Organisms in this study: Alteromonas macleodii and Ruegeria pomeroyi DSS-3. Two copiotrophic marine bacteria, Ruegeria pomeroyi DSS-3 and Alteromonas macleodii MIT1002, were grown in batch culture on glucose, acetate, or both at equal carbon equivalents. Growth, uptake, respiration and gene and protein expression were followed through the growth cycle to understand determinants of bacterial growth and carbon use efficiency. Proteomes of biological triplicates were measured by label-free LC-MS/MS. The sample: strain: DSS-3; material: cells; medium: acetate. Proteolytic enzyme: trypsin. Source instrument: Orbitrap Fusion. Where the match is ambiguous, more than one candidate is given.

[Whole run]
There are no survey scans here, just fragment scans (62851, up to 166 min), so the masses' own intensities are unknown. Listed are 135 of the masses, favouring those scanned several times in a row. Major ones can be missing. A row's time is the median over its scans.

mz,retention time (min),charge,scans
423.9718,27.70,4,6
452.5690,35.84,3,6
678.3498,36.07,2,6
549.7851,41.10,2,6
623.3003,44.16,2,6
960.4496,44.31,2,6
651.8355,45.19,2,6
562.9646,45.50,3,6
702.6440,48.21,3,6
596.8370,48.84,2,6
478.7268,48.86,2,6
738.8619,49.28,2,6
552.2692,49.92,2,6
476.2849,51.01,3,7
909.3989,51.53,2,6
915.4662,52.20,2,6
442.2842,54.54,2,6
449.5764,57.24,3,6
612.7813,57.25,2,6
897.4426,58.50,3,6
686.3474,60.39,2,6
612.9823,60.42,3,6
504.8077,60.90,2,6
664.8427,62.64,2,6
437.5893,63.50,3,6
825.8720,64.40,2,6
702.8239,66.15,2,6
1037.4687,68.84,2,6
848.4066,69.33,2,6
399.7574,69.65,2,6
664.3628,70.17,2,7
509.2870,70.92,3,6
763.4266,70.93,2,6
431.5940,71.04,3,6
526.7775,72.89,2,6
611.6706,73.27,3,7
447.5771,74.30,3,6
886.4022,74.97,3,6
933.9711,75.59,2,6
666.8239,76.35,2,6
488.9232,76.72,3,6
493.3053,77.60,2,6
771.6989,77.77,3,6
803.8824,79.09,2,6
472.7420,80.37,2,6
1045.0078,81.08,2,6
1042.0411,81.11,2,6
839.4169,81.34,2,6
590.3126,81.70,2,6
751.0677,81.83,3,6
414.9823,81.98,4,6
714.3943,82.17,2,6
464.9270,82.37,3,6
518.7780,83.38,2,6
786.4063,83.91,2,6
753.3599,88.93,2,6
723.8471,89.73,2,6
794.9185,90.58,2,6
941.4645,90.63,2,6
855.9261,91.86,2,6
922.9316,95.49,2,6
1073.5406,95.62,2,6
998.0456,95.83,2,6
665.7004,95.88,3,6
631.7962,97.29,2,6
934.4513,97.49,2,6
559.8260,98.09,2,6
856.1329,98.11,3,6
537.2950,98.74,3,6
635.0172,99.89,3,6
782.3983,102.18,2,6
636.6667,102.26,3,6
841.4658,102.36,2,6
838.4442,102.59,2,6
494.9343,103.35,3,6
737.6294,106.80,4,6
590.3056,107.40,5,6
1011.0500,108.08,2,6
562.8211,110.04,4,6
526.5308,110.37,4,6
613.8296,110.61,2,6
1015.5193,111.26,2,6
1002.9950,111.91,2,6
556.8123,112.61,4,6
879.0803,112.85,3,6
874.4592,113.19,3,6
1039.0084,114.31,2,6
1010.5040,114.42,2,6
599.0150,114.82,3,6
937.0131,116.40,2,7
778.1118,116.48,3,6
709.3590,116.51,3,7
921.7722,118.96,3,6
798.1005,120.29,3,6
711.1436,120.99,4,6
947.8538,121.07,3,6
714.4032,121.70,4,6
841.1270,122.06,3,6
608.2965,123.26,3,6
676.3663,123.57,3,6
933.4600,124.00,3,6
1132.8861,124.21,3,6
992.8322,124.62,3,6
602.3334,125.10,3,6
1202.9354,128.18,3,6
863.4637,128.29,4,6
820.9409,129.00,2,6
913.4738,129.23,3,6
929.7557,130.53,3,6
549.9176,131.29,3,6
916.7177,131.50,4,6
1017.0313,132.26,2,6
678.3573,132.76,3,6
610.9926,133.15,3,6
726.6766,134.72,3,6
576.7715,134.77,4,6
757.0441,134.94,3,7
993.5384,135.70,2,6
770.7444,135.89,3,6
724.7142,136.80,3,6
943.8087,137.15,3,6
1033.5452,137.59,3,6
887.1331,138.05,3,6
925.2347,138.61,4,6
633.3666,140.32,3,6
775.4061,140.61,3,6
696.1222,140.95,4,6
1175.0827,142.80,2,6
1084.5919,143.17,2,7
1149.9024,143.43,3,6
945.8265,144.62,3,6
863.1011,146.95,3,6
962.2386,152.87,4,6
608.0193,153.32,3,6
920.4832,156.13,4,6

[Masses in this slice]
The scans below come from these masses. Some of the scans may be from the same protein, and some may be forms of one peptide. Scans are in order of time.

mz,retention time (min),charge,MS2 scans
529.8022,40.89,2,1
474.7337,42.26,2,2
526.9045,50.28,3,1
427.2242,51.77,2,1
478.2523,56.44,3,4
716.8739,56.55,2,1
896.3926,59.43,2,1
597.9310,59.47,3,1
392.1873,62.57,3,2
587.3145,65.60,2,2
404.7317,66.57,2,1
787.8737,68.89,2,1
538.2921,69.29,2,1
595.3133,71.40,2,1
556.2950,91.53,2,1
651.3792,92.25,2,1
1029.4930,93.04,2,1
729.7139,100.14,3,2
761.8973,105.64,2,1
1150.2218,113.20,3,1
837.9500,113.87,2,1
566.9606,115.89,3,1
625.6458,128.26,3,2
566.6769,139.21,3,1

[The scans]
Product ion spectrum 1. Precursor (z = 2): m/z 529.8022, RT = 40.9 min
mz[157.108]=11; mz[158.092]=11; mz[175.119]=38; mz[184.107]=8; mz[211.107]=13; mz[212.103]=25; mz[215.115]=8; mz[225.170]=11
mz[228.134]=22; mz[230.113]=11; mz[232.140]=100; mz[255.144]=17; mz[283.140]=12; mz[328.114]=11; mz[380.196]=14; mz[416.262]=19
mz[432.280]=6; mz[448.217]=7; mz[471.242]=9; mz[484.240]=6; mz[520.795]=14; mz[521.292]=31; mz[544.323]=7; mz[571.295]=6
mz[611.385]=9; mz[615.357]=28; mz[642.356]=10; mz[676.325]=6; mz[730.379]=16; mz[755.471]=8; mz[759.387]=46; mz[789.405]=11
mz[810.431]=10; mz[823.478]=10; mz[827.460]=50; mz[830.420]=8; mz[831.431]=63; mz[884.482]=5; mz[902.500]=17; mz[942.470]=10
Proposed sequence: RIIVETDGR
Confidence: secure
Peak assignments: {"y(1)-H2O": 157.108, "y(1)-NH3": 158.092, "y(1)": 175.119, "y(2)-NH3": 215.115, "y(2)": 232.140, "y(4)": 448.217, "p-H2O++": 520.795, "p-NH3++": 521.292, "b(5)": 611.385, "y(6)": 676.325, "y(7)": 789.405, "b(7)-NH3": 810.431, "b(7)": 827.460, "b(8)": 884.482, "y(8)": 902.500}
Probably mixed in: VQTDAQGLAR (2+), giving b(2) 228.134, y(4) 416.262, y(5) 544.323, y(6) 615.357, y(7) 730.379, y(8) 831.431

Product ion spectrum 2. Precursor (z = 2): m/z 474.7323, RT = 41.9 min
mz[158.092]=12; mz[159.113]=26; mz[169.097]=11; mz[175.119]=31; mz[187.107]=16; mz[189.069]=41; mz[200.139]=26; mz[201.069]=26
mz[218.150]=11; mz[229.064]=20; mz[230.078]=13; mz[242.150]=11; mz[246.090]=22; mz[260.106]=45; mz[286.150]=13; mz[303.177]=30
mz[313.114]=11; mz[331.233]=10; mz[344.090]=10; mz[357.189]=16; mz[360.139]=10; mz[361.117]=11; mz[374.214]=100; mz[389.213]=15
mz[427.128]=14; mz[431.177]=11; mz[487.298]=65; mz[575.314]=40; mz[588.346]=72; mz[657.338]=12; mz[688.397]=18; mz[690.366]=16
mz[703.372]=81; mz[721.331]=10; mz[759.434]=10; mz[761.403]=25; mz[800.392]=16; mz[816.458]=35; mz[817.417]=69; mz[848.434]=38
Proposed sequence: MNDTIAGAR
Confidence: secure
Peak assignments: {"y(1)-NH3": 158.092, "y(1)": 175.119, "b(2)-NH3": 229.064, "internal ND": 230.078, "internal IAG": 242.150, "b(2)": 246.090, "y(3)-NH3": 286.150, "y(3)": 303.177, "b(3)-NH3": 344.090, "y(4)-NH3": 357.189, "b(3)": 361.117, "y(4)": 374.214, "y(5)": 487.298, "y(6)": 588.346, "y(7)": 703.372, "y(8)-NH3": 800.392, "y(8)": 817.417}
Probably mixed in: VSATEEIAK (2+), giving b(2) 187.107, y(2) 218.150, y(3) 331.233, y(6) 690.366, y(7) 761.403, y(8) 848.434

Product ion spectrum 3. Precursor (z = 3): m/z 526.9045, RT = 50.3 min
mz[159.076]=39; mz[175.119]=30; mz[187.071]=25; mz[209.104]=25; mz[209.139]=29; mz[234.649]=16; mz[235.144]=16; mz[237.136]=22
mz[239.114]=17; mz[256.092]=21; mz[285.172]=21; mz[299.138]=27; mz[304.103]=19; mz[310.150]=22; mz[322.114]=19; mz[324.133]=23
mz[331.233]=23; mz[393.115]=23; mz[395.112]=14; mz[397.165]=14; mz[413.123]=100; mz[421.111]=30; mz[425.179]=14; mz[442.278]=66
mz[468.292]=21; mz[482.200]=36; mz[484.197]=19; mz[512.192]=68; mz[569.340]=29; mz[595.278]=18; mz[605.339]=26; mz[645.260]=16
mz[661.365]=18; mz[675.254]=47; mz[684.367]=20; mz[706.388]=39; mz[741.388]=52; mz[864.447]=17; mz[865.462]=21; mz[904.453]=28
Proposed sequence: DC[Carbamidomethyl]HVYYGDTHAIK
Confidence: secure
Peak assignments: {"y(4)++": 234.649, "y(5)++": 285.172, "internal THA": 310.150, "y(3)": 331.233, "b(3)-H2O": 395.112, "internal C[Carbamidomethyl]HV": 397.165, "b(3)": 413.123, "internal DTHA": 425.179, "y(4)": 468.292, "a(4)": 484.197, "b(4)": 512.192, "y(5)": 569.340, "b(5)": 675.254, "y(6)": 684.367, "y(7)": 741.388, "y(8)": 904.453}

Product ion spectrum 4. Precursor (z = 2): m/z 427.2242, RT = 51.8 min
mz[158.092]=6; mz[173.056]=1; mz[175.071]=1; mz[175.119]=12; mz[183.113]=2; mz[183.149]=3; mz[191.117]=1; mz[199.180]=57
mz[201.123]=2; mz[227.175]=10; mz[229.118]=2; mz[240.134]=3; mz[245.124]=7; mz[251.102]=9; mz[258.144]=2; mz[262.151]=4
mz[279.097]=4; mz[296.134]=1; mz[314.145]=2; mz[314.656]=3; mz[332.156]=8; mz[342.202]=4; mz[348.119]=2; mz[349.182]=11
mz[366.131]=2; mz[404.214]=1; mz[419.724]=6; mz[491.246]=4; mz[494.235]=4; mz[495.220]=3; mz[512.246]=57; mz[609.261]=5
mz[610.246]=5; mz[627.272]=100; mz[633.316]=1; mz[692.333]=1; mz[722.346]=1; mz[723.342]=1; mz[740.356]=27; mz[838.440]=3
Proposed sequence: LLDYSSR
Confidence: secure
Peak assignments: {"y(1)-NH3": 158.092, "internal SS": 175.071, "y(1)": 175.119, "a(2)": 199.180, "internal LD-CO": 201.123, "b(2)": 227.175, "internal LD": 229.118, "y(2)-NH3": 245.124, "internal YS": 251.102, "y(2)": 262.151, "internal DY": 279.097, "y(3)-NH3": 332.156, "b(3)": 342.202, "internal DYS-H2O": 348.119, "y(3)": 349.182, "internal DYS": 366.131, "y(4)-H2O": 494.235, "y(4)-NH3": 495.220, "y(4)": 512.246, "y(5)-H2O": 609.261, "y(5)-NH3": 610.246, "y(5)": 627.272, "y(6)-H2O": 722.346, "y(6)": 740.356}

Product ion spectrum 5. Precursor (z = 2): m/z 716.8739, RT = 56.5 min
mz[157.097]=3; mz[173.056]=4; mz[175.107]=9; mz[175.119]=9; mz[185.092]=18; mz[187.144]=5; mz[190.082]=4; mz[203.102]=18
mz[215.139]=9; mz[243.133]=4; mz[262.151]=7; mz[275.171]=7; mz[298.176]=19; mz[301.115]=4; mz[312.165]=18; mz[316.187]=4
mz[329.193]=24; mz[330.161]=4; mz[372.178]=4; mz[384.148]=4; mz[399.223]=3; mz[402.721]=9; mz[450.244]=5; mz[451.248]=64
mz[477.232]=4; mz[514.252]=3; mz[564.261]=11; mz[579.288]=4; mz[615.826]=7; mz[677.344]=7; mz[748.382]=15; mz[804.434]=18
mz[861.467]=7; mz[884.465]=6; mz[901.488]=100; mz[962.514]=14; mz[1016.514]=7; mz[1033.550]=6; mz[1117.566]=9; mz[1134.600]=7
Proposed sequence: TTLTDPPKEQFR
Confidence: secure
Peak assignments: {"a(2)": 175.107, "y(1)": 175.119, "b(2)-H2O": 185.092, "internal TL-CO": 187.144, "b(2)": 203.102, "internal TL": 215.139, "b(3)-H2O": 298.176, "b(3)": 316.187, "b(4)-H2O": 399.223, "y(6)++": 402.721, "y(3)": 450.244, "y(7)++": 451.248, "b(5)-H2O": 514.252, "y(4)": 579.288, "y(10)++": 615.826, "y(6)": 804.434, "y(7)-NH3": 884.465, "y(7)": 901.488, "y(8)": 1016.514, "y(9)": 1117.566}
Probably mixed in: DGQTATIAISSDGAK (2+), giving b(2) 173.056, y(3) 275.171, b(3) 301.115, y(5) 477.232, y(6) 564.261, y(7) 677.344, y(8) 748.382, y(9) 861.467, y(10) 962.514, y(11) 1033.550, y(12) 1134.600

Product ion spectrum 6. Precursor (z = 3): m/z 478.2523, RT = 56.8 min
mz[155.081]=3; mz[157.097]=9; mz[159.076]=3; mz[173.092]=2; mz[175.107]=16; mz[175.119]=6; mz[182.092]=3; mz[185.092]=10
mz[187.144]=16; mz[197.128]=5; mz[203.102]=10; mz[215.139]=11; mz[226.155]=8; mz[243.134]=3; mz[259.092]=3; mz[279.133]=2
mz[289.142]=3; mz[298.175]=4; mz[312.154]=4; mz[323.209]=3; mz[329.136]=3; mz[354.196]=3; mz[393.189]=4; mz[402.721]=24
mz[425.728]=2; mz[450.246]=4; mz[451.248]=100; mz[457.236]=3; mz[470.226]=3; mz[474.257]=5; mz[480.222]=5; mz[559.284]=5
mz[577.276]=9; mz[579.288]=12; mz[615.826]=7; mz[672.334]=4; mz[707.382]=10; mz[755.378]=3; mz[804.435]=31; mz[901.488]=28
The same neutral mass as scan 5, at another charge and at about the same time. Recurring here: scan 5's y(1), y(3), y(4), y(6), y(6)++, y(7), y(7)++ and y(10)++.
Proposed sequence: TTLTDPPKEQFR
Confidence: secure
Peak assignments: {"a(2)": 175.107, "y(1)": 175.119, "b(2)-H2O": 185.092, "internal TL-CO": 187.144, "internal TL-H2O": 197.128, "b(2)": 203.102, "internal TL": 215.139, "internal PK": 226.155, "b(3)-H2O": 298.175, "internal PPK": 323.209, "y(5)++": 354.196, "y(6)++": 402.721, "y(3)": 450.246, "y(7)++": 451.248, "y(9)++": 559.284, "y(4)": 579.288, "y(10)++": 615.826, "y(5)": 707.382, "y(6)": 804.435, "y(7)": 901.488}

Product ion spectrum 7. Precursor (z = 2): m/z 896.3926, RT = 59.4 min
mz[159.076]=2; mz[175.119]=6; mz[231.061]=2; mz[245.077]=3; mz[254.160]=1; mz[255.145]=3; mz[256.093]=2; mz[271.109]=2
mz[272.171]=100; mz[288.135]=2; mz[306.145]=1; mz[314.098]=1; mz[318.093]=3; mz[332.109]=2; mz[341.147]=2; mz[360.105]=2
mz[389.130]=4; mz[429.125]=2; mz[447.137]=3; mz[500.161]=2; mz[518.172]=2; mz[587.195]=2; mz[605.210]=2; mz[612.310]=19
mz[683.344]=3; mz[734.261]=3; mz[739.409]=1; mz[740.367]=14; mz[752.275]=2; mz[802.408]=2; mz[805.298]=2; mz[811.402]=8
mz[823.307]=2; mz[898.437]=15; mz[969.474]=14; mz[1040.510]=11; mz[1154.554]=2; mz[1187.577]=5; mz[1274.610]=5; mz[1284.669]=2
Proposed sequence: ASDDESFAASAGAPQDPR
Confidence: secure
Peak assignments: {"b(2)": 159.076, "y(1)": 175.119, "internal DD": 231.061, "internal DE": 245.077, "y(2)-H2O": 254.160, "y(2)-NH3": 255.145, "b(3)-H2O": 256.093, "y(2)": 272.171, "internal SFA-H2O": 288.135, "internal SFA": 306.145, "internal DES-H2O": 314.098, "internal SDD": 318.093, "internal DES": 332.109, "internal PQD": 341.147, "internal DDE": 360.105, "b(4)": 389.130, "internal SDDE": 447.137, "b(5)-H2O": 500.161, "b(5)": 518.172, "b(6)-H2O": 587.195, "b(6)": 605.210, "y(5)": 612.310, "y(6)": 683.344, "b(7)-H2O": 734.261, "y(7)": 740.367, "b(7)": 752.275, "b(8)-H2O": 805.298, "y(8)": 811.402, "b(8)": 823.307, "y(9)": 898.437, "y(10)": 969.474, "y(11)": 1040.510, "y(12)": 1187.577, "y(13)": 1274.610}

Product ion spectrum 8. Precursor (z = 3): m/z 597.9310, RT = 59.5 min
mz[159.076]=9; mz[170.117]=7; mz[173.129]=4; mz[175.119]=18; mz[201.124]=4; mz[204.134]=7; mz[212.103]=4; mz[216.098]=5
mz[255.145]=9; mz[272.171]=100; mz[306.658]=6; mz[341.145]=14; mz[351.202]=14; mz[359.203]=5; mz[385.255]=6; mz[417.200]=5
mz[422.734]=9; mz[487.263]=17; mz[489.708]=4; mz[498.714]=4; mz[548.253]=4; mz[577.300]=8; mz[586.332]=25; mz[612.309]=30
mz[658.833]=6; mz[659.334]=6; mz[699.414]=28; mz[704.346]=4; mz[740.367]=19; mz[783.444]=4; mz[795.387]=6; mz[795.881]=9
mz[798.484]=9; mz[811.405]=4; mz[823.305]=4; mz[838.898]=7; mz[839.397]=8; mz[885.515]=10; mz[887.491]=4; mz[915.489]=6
The same neutral mass as scan 7, at another charge and at about the same time. Recurring here: scan 7's b(2), b(8), y(1), y(2), y(5), y(7) and y(8).
Proposed sequence: ASDDESFAASAGAPQDPR
Confidence: probable
Peak assignments: {"b(2)": 159.076, "y(1)": 175.119, "internal SAG": 216.098, "y(2)-NH3": 255.145, "y(2)": 272.171, "y(5)++": 306.658, "internal PQD": 341.145, "y(5)": 612.309, "y(7)": 740.367, "y(8)": 811.405, "b(8)": 823.305}

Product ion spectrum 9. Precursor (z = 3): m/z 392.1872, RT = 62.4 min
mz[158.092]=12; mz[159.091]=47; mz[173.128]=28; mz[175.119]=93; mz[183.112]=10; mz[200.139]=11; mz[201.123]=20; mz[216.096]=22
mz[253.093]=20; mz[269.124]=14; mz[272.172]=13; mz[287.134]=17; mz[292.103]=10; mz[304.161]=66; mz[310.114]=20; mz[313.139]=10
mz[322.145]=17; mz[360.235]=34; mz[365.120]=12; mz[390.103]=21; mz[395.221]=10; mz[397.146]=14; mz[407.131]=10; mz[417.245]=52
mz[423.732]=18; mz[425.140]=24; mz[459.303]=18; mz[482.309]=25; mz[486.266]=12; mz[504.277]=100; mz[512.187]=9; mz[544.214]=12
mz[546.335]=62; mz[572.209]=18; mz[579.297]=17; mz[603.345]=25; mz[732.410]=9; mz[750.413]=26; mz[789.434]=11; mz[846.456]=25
Proposed sequence: DGDHFVSLER
Confidence: secure
Peak assignments: {"y(1)-NH3": 158.092, "internal SL-CO": 173.128, "y(1)": 175.119, "internal SL-H2O": 183.112, "internal SL": 201.123, "internal DH": 253.093, "y(2)-NH3": 287.134, "y(2)": 304.161, "internal GDH": 310.114, "a(4)": 397.146, "b(4)-H2O": 407.131, "y(3)": 417.245, "b(4)": 425.140, "y(4)-H2O": 486.266, "y(4)": 504.277, "a(5)": 544.214, "b(5)": 572.209, "y(5)": 603.345, "y(6)-H2O": 732.410, "y(6)": 750.413}
Probably mixed in: TNLGGWSVGKR (3+), giving b(2) 216.096, y(3) 360.235, y(4) 459.303, y(5) 546.335, y(7) 789.434, y(8) 846.456

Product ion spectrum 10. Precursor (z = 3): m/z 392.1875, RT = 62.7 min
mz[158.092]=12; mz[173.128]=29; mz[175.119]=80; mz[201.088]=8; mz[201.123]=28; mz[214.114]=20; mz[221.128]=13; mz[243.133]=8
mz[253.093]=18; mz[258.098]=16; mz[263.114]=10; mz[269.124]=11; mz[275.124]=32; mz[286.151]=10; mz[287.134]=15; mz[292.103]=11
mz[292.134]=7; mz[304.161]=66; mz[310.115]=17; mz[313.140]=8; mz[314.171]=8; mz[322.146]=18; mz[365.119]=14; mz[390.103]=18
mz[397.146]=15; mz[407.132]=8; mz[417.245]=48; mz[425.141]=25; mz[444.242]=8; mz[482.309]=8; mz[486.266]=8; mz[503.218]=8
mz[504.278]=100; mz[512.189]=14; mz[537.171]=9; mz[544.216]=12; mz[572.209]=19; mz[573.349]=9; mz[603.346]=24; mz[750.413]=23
Same precursor as scan 9 and at about the same time. Shared peaks include scan 9's b(4), b(5), y(1), y(2), y(3), y(4), y(5) and y(6).
Proposed sequence: DGDHFVSLER
Confidence: secure
Peak assignments: {"y(1)-NH3": 158.092, "internal SL-CO": 173.128, "y(1)": 175.119, "internal SL": 201.123, "internal LE": 243.133, "internal DH": 253.093, "y(2)-H2O": 286.151, "y(2)-NH3": 287.134, "y(2)": 304.161, "internal GDH": 310.115, "a(4)": 397.146, "b(4)-H2O": 407.132, "y(3)": 417.245, "b(4)": 425.141, "y(7)++": 444.242, "y(4)-H2O": 486.266, "y(4)": 504.278, "a(5)": 544.216, "b(5)": 572.209, "y(5)": 603.346, "y(6)": 750.413}

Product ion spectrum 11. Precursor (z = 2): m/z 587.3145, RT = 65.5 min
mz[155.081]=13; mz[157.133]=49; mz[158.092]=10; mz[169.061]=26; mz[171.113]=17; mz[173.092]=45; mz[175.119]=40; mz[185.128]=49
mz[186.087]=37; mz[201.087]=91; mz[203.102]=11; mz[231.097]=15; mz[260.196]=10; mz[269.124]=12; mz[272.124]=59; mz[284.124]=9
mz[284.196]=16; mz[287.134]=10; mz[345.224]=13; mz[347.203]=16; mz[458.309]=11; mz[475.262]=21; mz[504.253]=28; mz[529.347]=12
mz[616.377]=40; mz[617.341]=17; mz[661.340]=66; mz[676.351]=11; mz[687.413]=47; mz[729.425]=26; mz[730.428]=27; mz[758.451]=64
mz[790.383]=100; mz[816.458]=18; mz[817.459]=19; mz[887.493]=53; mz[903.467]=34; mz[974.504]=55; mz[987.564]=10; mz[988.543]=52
Proposed sequence: GQTEAASALGLR
Confidence: secure
Peak assignments: {"a(2)": 158.092, "b(2)-NH3": 169.061, "y(1)": 175.119, "b(2)": 186.087, "b(3)-H2O": 269.124, "internal LGL": 284.196, "b(3)": 287.134, "y(3)": 345.224, "y(4)": 458.309, "y(5)": 529.347, "y(6)": 616.377, "y(7)": 687.413, "y(8)": 758.451, "y(9)": 887.493, "y(10)": 988.543}
Probably mixed in: AEAIEWQATR (2+), giving b(2) 201.087, b(3) 272.124, y(3) 347.203, y(4) 475.262, y(5) 661.340, y(6) 790.383, y(7) 903.467, y(8) 974.504

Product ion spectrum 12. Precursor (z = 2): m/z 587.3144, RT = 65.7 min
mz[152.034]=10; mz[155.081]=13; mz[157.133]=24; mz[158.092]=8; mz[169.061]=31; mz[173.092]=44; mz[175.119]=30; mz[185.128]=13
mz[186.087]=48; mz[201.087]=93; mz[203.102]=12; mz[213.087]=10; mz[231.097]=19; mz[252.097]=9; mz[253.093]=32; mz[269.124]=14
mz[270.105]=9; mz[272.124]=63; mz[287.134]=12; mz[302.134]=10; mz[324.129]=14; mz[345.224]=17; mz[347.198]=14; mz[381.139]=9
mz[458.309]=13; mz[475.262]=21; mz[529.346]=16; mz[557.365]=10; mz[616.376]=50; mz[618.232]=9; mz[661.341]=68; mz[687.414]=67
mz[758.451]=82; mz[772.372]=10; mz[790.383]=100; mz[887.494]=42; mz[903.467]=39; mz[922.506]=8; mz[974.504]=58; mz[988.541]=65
Same precursor as scan 11 and at about the same time. Recurring here: that scan's y(3), y(4), y(5), y(6), y(7), y(8), y(9) and y(10).
Proposed sequence: GQTEAASALGLR
Confidence: secure
Peak assignments: {"internal AL-CO": 157.133, "a(2)": 158.092, "b(2)-NH3": 169.061, "y(1)": 175.119, "internal AL": 185.128, "b(2)": 186.087, "internal TE-CO": 203.102, "internal TE-H2O": 213.087, "internal TE": 231.097, "b(3)-H2O": 269.124, "b(3)-NH3": 270.105, "b(3)": 287.134, "internal TEA": 302.134, "y(3)": 345.224, "y(4)": 458.309, "y(5)": 529.346, "y(6)": 616.376, "y(7)": 687.414, "y(8)": 758.451, "y(9)": 887.494, "y(10)": 988.541}
Probably mixed in: AEAIEWQATR (2+), giving b(2) 201.087, b(3) 272.124, y(4) 475.262, y(5) 661.341, y(6) 790.383, y(7) 903.467, y(8) 974.504

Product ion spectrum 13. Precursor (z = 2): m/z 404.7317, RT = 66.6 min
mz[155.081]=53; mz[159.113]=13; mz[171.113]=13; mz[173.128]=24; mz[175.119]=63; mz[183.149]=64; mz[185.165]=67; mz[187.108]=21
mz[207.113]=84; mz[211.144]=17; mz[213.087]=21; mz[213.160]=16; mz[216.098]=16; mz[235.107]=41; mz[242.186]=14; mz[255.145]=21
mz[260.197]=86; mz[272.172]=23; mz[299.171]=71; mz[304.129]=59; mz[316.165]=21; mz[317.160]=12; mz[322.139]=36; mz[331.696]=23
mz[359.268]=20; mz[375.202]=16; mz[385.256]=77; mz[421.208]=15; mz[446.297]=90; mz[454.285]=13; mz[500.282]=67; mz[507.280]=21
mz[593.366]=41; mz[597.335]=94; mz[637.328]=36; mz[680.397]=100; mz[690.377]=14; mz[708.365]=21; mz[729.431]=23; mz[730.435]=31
Proposed sequence: GASFSVLK
Confidence: secure
Peak assignments: {"b(3)": 216.098, "y(2)-H2O": 242.186, "y(2)": 260.197, "internal SFS-H2O": 304.129, "internal SFS": 322.139, "y(6)-H2O++": 331.696, "y(3)": 359.268, "internal SFSV": 421.208, "y(4)": 446.297, "y(5)": 593.366, "y(6)": 680.397}

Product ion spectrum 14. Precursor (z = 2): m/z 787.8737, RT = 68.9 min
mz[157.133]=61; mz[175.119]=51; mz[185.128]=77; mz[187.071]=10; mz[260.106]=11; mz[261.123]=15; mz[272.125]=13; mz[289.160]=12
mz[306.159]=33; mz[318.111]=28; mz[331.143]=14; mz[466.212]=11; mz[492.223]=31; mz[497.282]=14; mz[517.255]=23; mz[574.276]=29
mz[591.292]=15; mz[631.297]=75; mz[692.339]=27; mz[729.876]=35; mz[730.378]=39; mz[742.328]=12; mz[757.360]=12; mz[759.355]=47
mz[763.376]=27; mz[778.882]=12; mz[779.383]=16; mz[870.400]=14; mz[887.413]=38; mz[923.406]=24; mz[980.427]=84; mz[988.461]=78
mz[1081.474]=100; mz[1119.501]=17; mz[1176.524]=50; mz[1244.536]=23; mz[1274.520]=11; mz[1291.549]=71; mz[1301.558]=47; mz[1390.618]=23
Proposed sequence: ALVDGMTQQGGPMNR
Confidence: secure
Peak assignments: {"a(2)": 157.133, "y(1)": 175.119, "b(2)": 185.128, "internal VDG": 272.125, "y(2)": 289.160, "y(4)": 517.255, "y(5)": 574.276, "y(6)": 631.297, "y(7)-NH3": 742.328, "y(7)": 759.355, "y(8)": 887.413, "y(9)": 988.461, "y(10)": 1119.501, "y(11)": 1176.524, "y(12)-NH3": 1274.520, "y(12)": 1291.549, "y(13)": 1390.618}
Probably mixed in: AAMGYTGC[Carbamidomethyl]ATVGEMR (2+), giving y(2) 306.159, b(4) 331.143, y(4) 492.223, y(5) 591.292, y(6) 692.339, y(7) 763.376, y(8) 923.406, y(9) 980.427, y(10) 1081.474, y(11) 1244.536, y(12) 1301.558

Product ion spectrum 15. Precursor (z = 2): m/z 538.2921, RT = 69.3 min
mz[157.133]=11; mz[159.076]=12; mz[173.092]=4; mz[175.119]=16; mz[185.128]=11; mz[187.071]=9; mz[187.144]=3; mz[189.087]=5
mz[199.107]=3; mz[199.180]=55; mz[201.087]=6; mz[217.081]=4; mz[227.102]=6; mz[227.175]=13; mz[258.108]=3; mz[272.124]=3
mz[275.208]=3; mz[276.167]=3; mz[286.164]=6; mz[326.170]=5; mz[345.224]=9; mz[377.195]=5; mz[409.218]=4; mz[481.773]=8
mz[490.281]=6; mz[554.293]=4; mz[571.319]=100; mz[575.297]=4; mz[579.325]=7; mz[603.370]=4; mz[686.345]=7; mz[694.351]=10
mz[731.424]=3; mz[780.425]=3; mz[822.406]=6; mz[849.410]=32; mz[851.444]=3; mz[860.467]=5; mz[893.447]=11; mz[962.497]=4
Proposed sequence: LIYDPEVAR
Confidence: secure
Peak assignments: {"y(1)": 175.119, "internal PE-CO": 199.107, "a(2)": 199.180, "internal PE": 227.102, "b(2)": 227.175, "y(5)++": 286.164, "internal PEV": 326.170, "y(3)": 345.224, "y(5)-NH3": 554.293, "y(5)": 571.319, "y(6)": 686.345, "y(7)": 849.410, "y(8)": 962.497}
Probably mixed in: SEEQLIAMR (2+), giving b(2) 217.081, y(3) 377.195, y(4) 490.281, y(6) 731.424, y(7) 860.467

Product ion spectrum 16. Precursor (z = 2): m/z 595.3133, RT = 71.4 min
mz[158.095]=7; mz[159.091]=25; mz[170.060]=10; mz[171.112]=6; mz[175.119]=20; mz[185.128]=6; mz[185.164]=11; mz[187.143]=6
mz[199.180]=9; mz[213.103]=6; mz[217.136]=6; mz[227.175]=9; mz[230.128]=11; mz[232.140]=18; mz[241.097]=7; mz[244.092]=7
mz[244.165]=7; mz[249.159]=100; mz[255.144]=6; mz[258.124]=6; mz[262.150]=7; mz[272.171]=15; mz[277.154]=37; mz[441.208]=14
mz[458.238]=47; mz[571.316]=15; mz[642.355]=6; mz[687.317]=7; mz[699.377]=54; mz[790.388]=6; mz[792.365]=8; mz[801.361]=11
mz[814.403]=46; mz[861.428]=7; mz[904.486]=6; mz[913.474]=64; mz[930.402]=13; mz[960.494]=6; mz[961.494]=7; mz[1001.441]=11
Proposed sequence: YIVDGAIPEGR
Confidence: secure
Peak assignments: {"y(1)": 175.119, "internal AI": 185.128, "y(2)": 232.140, "internal DGA": 244.092, "a(2)": 249.159, "b(2)": 277.154, "y(4)-NH3": 441.208, "y(4)": 458.238, "y(5)": 571.316, "y(6)": 642.355, "y(7)": 699.377, "y(8)": 814.403, "y(9)": 913.474}

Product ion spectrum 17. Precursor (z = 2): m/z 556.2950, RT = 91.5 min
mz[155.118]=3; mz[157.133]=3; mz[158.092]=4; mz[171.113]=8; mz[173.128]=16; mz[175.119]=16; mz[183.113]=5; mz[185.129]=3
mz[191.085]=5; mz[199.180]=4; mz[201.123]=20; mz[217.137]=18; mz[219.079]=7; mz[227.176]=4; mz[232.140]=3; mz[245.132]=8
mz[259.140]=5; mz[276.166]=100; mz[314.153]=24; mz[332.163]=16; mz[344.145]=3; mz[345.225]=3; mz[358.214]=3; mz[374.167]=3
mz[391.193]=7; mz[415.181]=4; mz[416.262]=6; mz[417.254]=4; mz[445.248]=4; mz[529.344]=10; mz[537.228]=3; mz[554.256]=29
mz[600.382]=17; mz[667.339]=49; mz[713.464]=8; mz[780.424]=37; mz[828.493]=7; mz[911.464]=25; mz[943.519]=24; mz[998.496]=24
Proposed sequence: LSMLLYDTR
Confidence: secure
Peak assignments: {"y(1)-NH3": 158.092, "a(2)": 173.128, "y(1)": 175.119, "b(2)-H2O": 183.113, "internal SM-CO": 191.085, "internal LL-CO": 199.180, "b(2)": 201.123, "internal ML-CO": 217.137, "internal SM": 219.079, "internal LL": 227.176, "internal ML": 245.132, "y(2)-NH3": 259.140, "y(2)": 276.166, "b(3)-H2O": 314.153, "b(3)": 332.163, "internal MLL": 358.214, "y(3)-NH3": 374.167, "y(3)": 391.193, "a(4)": 417.254, "b(4)": 445.248, "y(4)-NH3": 537.228, "y(4)": 554.256, "y(5)": 667.339, "y(6)": 780.424, "y(7)": 911.464, "y(8)": 998.496}

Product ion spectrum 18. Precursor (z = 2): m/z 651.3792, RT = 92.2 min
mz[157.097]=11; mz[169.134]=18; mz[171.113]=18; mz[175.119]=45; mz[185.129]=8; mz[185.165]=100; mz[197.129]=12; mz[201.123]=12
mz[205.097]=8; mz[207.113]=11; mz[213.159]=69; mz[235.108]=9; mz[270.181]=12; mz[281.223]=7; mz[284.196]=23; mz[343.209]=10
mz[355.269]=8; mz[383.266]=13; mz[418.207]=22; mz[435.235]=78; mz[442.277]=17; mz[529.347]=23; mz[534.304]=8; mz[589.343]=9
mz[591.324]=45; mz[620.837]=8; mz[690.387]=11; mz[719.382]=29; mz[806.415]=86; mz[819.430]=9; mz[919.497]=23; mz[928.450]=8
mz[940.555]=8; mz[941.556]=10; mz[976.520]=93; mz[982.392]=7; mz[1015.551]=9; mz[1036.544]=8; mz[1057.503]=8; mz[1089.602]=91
Proposed sequence: LVLGLSQGVPYR
Confidence: secure
Peak assignments: {"internal GV": 157.097, "internal VP-CO": 169.134, "internal LG": 171.113, "y(1)": 175.119, "a(2)": 185.165, "internal VP": 197.129, "internal LS": 201.123, "b(2)": 213.159, "internal VLG": 270.181, "internal LGL": 284.196, "a(4)": 355.269, "b(4)": 383.266, "y(3)-NH3": 418.207, "y(3)": 435.235, "y(4)": 534.304, "y(5)": 591.324, "y(6)": 719.382, "y(7)": 806.415, "y(8)": 919.497, "y(9)": 976.520, "y(10)": 1089.602}

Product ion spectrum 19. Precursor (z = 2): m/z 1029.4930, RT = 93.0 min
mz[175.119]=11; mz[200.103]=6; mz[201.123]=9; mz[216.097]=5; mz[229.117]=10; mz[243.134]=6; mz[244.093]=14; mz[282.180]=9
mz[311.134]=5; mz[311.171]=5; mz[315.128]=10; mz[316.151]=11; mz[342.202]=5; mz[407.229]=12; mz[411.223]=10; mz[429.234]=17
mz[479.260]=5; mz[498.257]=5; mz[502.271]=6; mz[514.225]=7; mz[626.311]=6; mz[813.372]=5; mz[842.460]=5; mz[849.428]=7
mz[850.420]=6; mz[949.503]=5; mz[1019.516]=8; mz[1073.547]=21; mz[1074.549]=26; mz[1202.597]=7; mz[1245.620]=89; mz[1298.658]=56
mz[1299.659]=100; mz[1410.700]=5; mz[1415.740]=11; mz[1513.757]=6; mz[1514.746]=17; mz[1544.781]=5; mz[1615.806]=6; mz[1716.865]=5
Proposed sequence: DQAQAEGIPEAVAFEQAQR
Confidence: secure
Peak assignments: {"y(1)": 175.119, "a(2)": 216.097, "b(2)": 244.093, "b(3)": 315.128, "internal IPEA": 411.223, "y(4)": 502.271, "b(5)": 514.225, "b(8)": 813.372, "y(7)": 849.428, "y(9)": 1019.516, "y(11)": 1245.620, "y(13)": 1415.740, "y(14)": 1544.781, "y(15)": 1615.806}
Probably mixed in: LSVELSQPGAPETEITVER (2+), giving b(2) 201.123, b(4) 429.234, y(9) 1073.547, y(12) 1298.658, y(14) 1513.757

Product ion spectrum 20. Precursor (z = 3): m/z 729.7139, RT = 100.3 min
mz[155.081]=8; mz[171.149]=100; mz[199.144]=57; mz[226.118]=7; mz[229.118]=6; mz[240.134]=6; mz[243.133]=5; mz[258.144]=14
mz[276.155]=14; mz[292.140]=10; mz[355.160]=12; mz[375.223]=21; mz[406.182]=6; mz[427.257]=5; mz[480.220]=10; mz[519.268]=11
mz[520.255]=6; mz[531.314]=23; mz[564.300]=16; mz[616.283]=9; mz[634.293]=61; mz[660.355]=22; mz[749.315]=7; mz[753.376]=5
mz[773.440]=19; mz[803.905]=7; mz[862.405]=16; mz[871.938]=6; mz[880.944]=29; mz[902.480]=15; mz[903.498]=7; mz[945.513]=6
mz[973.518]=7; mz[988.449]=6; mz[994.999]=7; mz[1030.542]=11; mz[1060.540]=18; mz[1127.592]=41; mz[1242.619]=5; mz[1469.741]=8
Proposed sequence: VVLDPGHGGIDPGAEIEGVVEK
Confidence: secure
Peak assignments: {"internal PG": 155.081, "a(2)": 171.149, "b(2)": 199.144, "internal PGA": 226.118, "internal LD": 229.118, "internal EI": 243.133, "y(2)-H2O": 258.144, "y(2)": 276.155, "internal PGH": 292.140, "internal PGAE": 355.160, "y(3)": 375.223, "internal PGHGG": 406.182, "b(4)": 427.257, "internal PGHGGI": 519.268, "y(5)": 531.314, "y(11)++": 564.300, "y(6)": 660.355, "y(7)": 773.440, "y(16)++": 803.905, "y(18)-H2O++": 871.938, "y(18)++": 880.944, "y(8)": 902.480, "b(10)": 945.513, "y(9)": 973.518, "y(20)++": 994.999, "y(10)": 1030.542, "b(11)": 1060.540, "y(11)": 1127.592, "y(12)": 1242.619, "y(15)": 1469.741}

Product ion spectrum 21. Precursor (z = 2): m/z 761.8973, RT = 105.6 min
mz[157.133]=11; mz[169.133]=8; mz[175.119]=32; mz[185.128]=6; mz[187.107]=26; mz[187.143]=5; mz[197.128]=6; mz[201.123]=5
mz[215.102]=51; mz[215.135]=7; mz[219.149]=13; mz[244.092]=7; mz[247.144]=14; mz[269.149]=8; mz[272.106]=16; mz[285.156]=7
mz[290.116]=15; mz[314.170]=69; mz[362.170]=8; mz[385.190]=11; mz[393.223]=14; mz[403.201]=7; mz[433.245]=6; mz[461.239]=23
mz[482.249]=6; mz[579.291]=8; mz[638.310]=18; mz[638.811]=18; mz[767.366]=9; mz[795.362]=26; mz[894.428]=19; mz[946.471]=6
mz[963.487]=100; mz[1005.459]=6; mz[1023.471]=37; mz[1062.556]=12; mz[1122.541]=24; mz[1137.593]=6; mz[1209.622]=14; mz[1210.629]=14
Proposed sequence: DVVFVPVSINYDR
Confidence: secure
Peak assignments: {"internal VP-CO": 169.133, "y(1)": 175.119, "a(2)": 187.107, "internal VP": 197.128, "internal SI": 201.123, "b(2)": 215.102, "internal VF-CO": 219.149, "internal VF": 247.144, "b(3)": 314.170, "a(4)": 433.245, "b(4)": 461.239, "y(8)++": 482.249, "y(6)": 767.366, "y(8)": 963.487, "y(9)": 1062.556, "y(10)": 1209.622, "y(10) M+1": 1210.629}

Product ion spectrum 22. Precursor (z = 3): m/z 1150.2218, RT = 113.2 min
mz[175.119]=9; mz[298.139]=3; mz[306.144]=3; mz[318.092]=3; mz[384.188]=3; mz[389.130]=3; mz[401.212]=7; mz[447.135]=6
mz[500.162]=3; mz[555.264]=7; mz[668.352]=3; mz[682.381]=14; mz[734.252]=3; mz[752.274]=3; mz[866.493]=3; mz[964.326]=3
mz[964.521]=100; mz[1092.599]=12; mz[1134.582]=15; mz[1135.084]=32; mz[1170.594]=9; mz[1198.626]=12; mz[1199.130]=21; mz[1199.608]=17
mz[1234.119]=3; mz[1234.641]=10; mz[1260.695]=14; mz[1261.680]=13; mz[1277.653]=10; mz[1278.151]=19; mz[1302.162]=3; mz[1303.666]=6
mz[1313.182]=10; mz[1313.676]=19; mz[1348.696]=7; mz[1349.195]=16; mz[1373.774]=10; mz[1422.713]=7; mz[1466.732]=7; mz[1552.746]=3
Proposed sequence: ASDDESFAASAGAPQDPRWDLPAPEALPALPER via the M+1 peak
Confidence: favoured
Alternative assignments: ASDDESFAASAGAPQ[Deamidated]DPRWDLPAPEALPALPER - outside chance
Peak assignments for the first candidate: {"y(1)": 175.119, "internal APE": 298.139, "internal SFA": 306.144, "internal SDD": 318.092, "y(3)-NH3": 384.188, "b(4)": 389.130, "y(3)": 401.212, "internal SDDE": 447.135, "b(5)-H2O": 500.162, "internal DPRW": 555.264, "internal PRWDL": 668.352, "y(6)": 682.381, "b(7)-H2O": 734.252, "b(7)": 752.274, "y(8)": 866.493, "y(17)++": 964.521, "y(10)": 1092.599, "y(20)++": 1134.582, "y(20)++ M+1": 1135.084, "y(22)++": 1198.626, "y(22)++ M+1": 1199.130, "y(23)++": 1234.119, "y(12)": 1260.695, "y(24)++": 1277.653, "y(24)++ M+1": 1278.151, "y(25)++": 1313.182, "y(25)++ M+1": 1313.676, "y(26)++": 1348.696, "y(26)++ M+1": 1349.195, "y(13)": 1373.774}

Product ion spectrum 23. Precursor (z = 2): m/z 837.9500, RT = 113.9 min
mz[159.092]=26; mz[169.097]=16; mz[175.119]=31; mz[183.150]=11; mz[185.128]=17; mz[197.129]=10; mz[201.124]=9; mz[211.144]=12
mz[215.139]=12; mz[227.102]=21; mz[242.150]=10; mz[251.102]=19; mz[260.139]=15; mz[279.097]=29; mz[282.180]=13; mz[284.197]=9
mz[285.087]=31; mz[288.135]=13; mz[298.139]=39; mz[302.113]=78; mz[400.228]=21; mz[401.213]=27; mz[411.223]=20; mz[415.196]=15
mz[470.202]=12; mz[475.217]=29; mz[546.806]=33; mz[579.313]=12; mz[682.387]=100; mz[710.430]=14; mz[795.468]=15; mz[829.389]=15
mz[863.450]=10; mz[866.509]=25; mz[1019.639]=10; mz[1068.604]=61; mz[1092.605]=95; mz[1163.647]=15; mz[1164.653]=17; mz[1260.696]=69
Proposed sequence: WDLPAPEALPALPER
Confidence: probable
Peak assignments: {"imm. W": 159.092, "internal PA": 169.097, "y(1)": 175.119, "internal LP-CO": 183.150, "internal AL": 185.128, "internal LP": 211.144, "internal PE": 227.102, "internal LPA": 282.180, "internal APE": 298.139, "b(2)": 302.113, "y(3)": 401.213, "internal PEAL": 411.223, "b(3)": 415.196, "y(10)++": 546.806, "internal PAPEAL": 579.313, "y(6)": 682.387, "y(7)": 795.468, "y(8)": 866.509, "y(10)": 1092.605, "y(11)": 1163.647, "y(11) M+1": 1164.653, "y(12)": 1260.696}

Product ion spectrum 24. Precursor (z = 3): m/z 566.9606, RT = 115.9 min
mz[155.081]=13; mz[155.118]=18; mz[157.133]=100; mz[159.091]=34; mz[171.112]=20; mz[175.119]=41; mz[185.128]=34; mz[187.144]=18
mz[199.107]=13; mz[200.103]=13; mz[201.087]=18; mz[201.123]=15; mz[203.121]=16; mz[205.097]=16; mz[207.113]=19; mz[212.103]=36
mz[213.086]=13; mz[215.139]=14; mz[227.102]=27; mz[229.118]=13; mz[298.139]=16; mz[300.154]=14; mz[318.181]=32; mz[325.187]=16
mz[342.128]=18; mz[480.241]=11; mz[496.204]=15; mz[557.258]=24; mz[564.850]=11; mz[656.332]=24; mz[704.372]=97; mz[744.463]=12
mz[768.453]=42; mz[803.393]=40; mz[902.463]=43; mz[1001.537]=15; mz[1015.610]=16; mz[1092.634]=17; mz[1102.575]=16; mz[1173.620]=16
Proposed sequence: AIDPEATVVFVMNHR
Confidence: secure
Peak assignments: {"a(2)": 157.133, "y(1)": 175.119, "b(2)": 185.128, "y(3)-NH3++": 205.097, "internal PEA": 298.139, "b(3)": 300.154, "internal DPE": 342.128, "y(4)": 557.258, "y(5)": 656.332, "y(6)": 803.393, "y(7)": 902.463, "y(8)": 1001.537, "y(9)": 1102.575, "y(10)": 1173.620}

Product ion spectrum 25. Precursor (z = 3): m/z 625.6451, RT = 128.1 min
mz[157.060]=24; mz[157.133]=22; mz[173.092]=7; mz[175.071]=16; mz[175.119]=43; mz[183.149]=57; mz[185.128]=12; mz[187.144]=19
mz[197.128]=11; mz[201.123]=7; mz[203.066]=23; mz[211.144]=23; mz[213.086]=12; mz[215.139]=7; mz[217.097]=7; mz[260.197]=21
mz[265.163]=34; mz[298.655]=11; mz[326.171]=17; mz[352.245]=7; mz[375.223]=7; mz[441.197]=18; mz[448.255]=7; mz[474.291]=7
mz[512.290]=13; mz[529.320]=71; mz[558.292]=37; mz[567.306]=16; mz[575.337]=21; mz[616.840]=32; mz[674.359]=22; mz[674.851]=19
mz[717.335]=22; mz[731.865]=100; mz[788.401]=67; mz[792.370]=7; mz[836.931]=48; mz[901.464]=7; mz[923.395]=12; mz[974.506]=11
Proposed sequence: SDPLDDVFSALADPTRR
Confidence: secure
Peak assignments: {"internal AL-CO": 157.133, "a(2)": 175.071, "y(1)": 175.119, "internal PL-CO": 183.149, "internal AL": 185.128, "b(2)": 203.066, "internal PL": 211.144, "internal DP": 213.086, "y(4)++": 265.163, "internal DPL": 326.171, "internal DPLD": 441.197, "y(4)-NH3": 512.290, "y(4)": 529.320, "y(15)+++": 558.292, "y(10)++": 567.306, "y(11)++": 616.840, "y(12)++": 674.359, "y(13)++": 731.865, "y(14)++": 788.401, "y(15)++": 836.931}

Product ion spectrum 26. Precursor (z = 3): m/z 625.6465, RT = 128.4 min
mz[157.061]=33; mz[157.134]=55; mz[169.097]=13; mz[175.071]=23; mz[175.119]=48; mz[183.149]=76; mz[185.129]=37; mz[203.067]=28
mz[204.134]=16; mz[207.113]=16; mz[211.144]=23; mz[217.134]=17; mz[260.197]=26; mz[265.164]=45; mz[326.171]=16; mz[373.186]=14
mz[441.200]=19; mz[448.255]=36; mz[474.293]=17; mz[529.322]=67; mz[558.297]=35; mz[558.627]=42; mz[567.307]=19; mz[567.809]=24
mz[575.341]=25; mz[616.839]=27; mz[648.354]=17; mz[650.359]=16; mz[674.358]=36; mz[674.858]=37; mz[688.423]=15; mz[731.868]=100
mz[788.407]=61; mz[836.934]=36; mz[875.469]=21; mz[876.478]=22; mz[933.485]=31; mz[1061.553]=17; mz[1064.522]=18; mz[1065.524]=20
The same precursor as scan 25 and at about the same time. Shared peaks include that scan's y(4), y(4)++, y(10)++, y(11)++, y(12)++, y(13)++, y(14)++ and y(15)++.
Proposed sequence: SDPLDDVFSALADPTRR
Confidence: secure
Peak assignments: {"internal AL-CO": 157.134, "a(2)": 175.071, "y(1)": 175.119, "internal PL-CO": 183.149, "internal AL": 185.129, "b(2)": 203.067, "internal PL": 211.144, "y(4)++": 265.164, "internal DPL": 326.171, "internal DPLD": 441.200, "y(4)": 529.322, "y(10)-H2O++": 558.297, "y(10)++": 567.307, "y(10)++ M+1": 567.809, "y(11)++": 616.839, "y(12)++": 674.358, "y(12)++ M+1": 674.858, "y(13)++": 731.868, "y(14)++": 788.407, "y(15)++": 836.934}
Probably mixed in: VADNITAMSDGNLTVDLK (3+), giving y(2) 260.197, y(4) 474.293, y(5) 575.341, y(6) 688.423, y(10) 1061.553

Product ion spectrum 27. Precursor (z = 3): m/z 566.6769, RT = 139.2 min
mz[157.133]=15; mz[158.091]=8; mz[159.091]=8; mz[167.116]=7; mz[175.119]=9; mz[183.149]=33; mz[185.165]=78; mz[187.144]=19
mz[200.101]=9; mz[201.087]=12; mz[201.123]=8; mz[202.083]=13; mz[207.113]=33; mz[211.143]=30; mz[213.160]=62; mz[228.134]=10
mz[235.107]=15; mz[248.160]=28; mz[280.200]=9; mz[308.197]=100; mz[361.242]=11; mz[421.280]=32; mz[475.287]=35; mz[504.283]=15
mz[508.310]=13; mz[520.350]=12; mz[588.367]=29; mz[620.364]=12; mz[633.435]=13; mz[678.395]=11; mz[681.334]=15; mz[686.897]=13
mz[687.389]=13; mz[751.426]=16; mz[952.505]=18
Proposed sequence: VIIPPLISNYLNLTK
Confidence: secure
Peak assignments: {"internal IP-CO": 183.149, "a(2)": 185.165, "internal IS": 201.123, "internal SN": 202.083, "internal IP": 211.143, "b(2)": 213.160, "internal LN": 228.134, "y(2)": 248.160, "internal IPP": 308.197, "y(3)": 361.242, "internal IIPP": 421.280, "y(4)": 475.287, "internal YLNL": 504.283, "internal PPLIS": 508.310, "b(5)": 520.350, "y(5)": 588.367, "b(6)": 633.435, "y(12)-NH3++": 678.395, "y(12)++": 686.897, "y(6)": 751.426, "y(8)": 952.505}

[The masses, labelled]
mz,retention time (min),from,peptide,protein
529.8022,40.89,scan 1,RIIVETDGR,Glycerol-3-phosphate acyltransferase (Q5LXF7)
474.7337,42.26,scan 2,MNDTIAGAR,pstB
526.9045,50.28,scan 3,DC[Carbamidomethyl]HVYYGDTHAIK,pstB
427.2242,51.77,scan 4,LLDYSSR,"Glutamate/glutamine/aspartate/asparagine ABC transporter, permease protein (Q5LW23)"
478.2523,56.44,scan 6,TTLTDPPKEQFR,"Glutamate/glutamine/aspartate/asparagine ABC transporter, permease protein (Q5LW23)"
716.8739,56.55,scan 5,TTLTDPPKEQFR,"Glutamate/glutamine/aspartate/asparagine ABC transporter, permease protein (Q5LW23)"
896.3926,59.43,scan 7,ASDDESFAASAGAPQDPR,N-acetylmuramoyl-L-alanine amidase (Q5LQA5)
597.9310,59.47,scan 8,ASDDESFAASAGAPQDPR,N-acetylmuramoyl-L-alanine amidase (Q5LQA5)
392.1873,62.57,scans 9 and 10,DGDHFVSLER,N-acetylmuramoyl-L-alanine amidase (Q5LQA5)
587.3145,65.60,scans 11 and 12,GQTEAASALGLR,"Glutamate/glutamine/aspartate/asparagine ABC transporter, permease protein (Q5LW23)"
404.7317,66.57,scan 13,GASFSVLK,N-acetylmuramoyl-L-alanine amidase (Q5LQA5)
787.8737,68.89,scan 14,ALVDGMTQQGGPMNR,N-acetylmuramoyl-L-alanine amidase (Q5LQA5)
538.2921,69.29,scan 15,LIYDPEVAR,Glycerol-3-phosphate acyltransferase (Q5LXF7)
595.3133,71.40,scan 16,YIVDGAIPEGR,Glycerol-3-phosphate acyltransferase (Q5LXF7)
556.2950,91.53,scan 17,LSMLLYDTR,"Glutamate/glutamine/aspartate/asparagine ABC transporter, permease protein (Q5LW23)"
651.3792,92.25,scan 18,LVLGLSQGVPYR,N-acetylmuramoyl-L-alanine amidase (Q5LQA5)
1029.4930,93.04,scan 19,DQAQAEGIPEAVAFEQAQR,Glycerol-3-phosphate acyltransferase (Q5LXF7)
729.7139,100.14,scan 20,VVLDPGHGGIDPGAEIEGVVEK,N-acetylmuramoyl-L-alanine amidase (Q5LQA5)
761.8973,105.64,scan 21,DVVFVPVSINYDR,Glycerol-3-phosphate acyltransferase (Q5LXF7)
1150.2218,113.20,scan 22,ASDDESFAASAGAPQDPRWDLPAPEALPALPER via the M+1 peak (uncertain),N-acetylmuramoyl-L-alanine amidase (Q5LQA5)
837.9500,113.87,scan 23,WDLPAPEALPALPER,N-acetylmuramoyl-L-alanine amidase (Q5LQA5)
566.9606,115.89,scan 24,AIDPEATVVFVMNHR,Glycerol-3-phosphate acyltransferase (Q5LXF7)
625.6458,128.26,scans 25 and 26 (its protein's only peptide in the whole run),SDPLDDVFSALADPTRR,"Transcriptional regulator, ArsR family (Q5LNG7) (rests on one peptide)"
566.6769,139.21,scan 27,VIIPPLISNYLNLTK,"Glutamate/glutamine/aspartate/asparagine ABC transporter, permease protein (Q5LW23)"

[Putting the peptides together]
- Scans 1, 15, 16, 19, 21 and 24: 6 peptides of Glycerol-3-phosphate acyltransferase (SPO0369, Q5LXF7). These scans cover residues 131-139, 143-161, 205-219, 313-336 and 481-489 of its 527 residues.
- Scans 2 and 3: 2 peptides of Phosphate import ATP-binding protein PstB (pstB, Q5LS19). These scans cover residues 22-34 and 66-74 of its 265 residues.
- Scans 4, 5, 6, 11, 12, 17 and 27: 5 peptides of Glutamate/glutamine/aspartate/asparagine ABC transporter, permease protein (SPO0520, Q5LW23). These scans cover residues 2-22, 75-81, 319-330 and 346-360 of its 422 residues.
- Scans 7, 8, 9, 10, 13, 14, 18, 20, 22 and 23: 8 peptides of N-acetylmuramoyl-L-alanine amidase (SPO2588, Q5LQA5). These scans cover residues 45-56, 136-168, 176-197, 224-233, 323-337 and 342-349 of its 405 residues.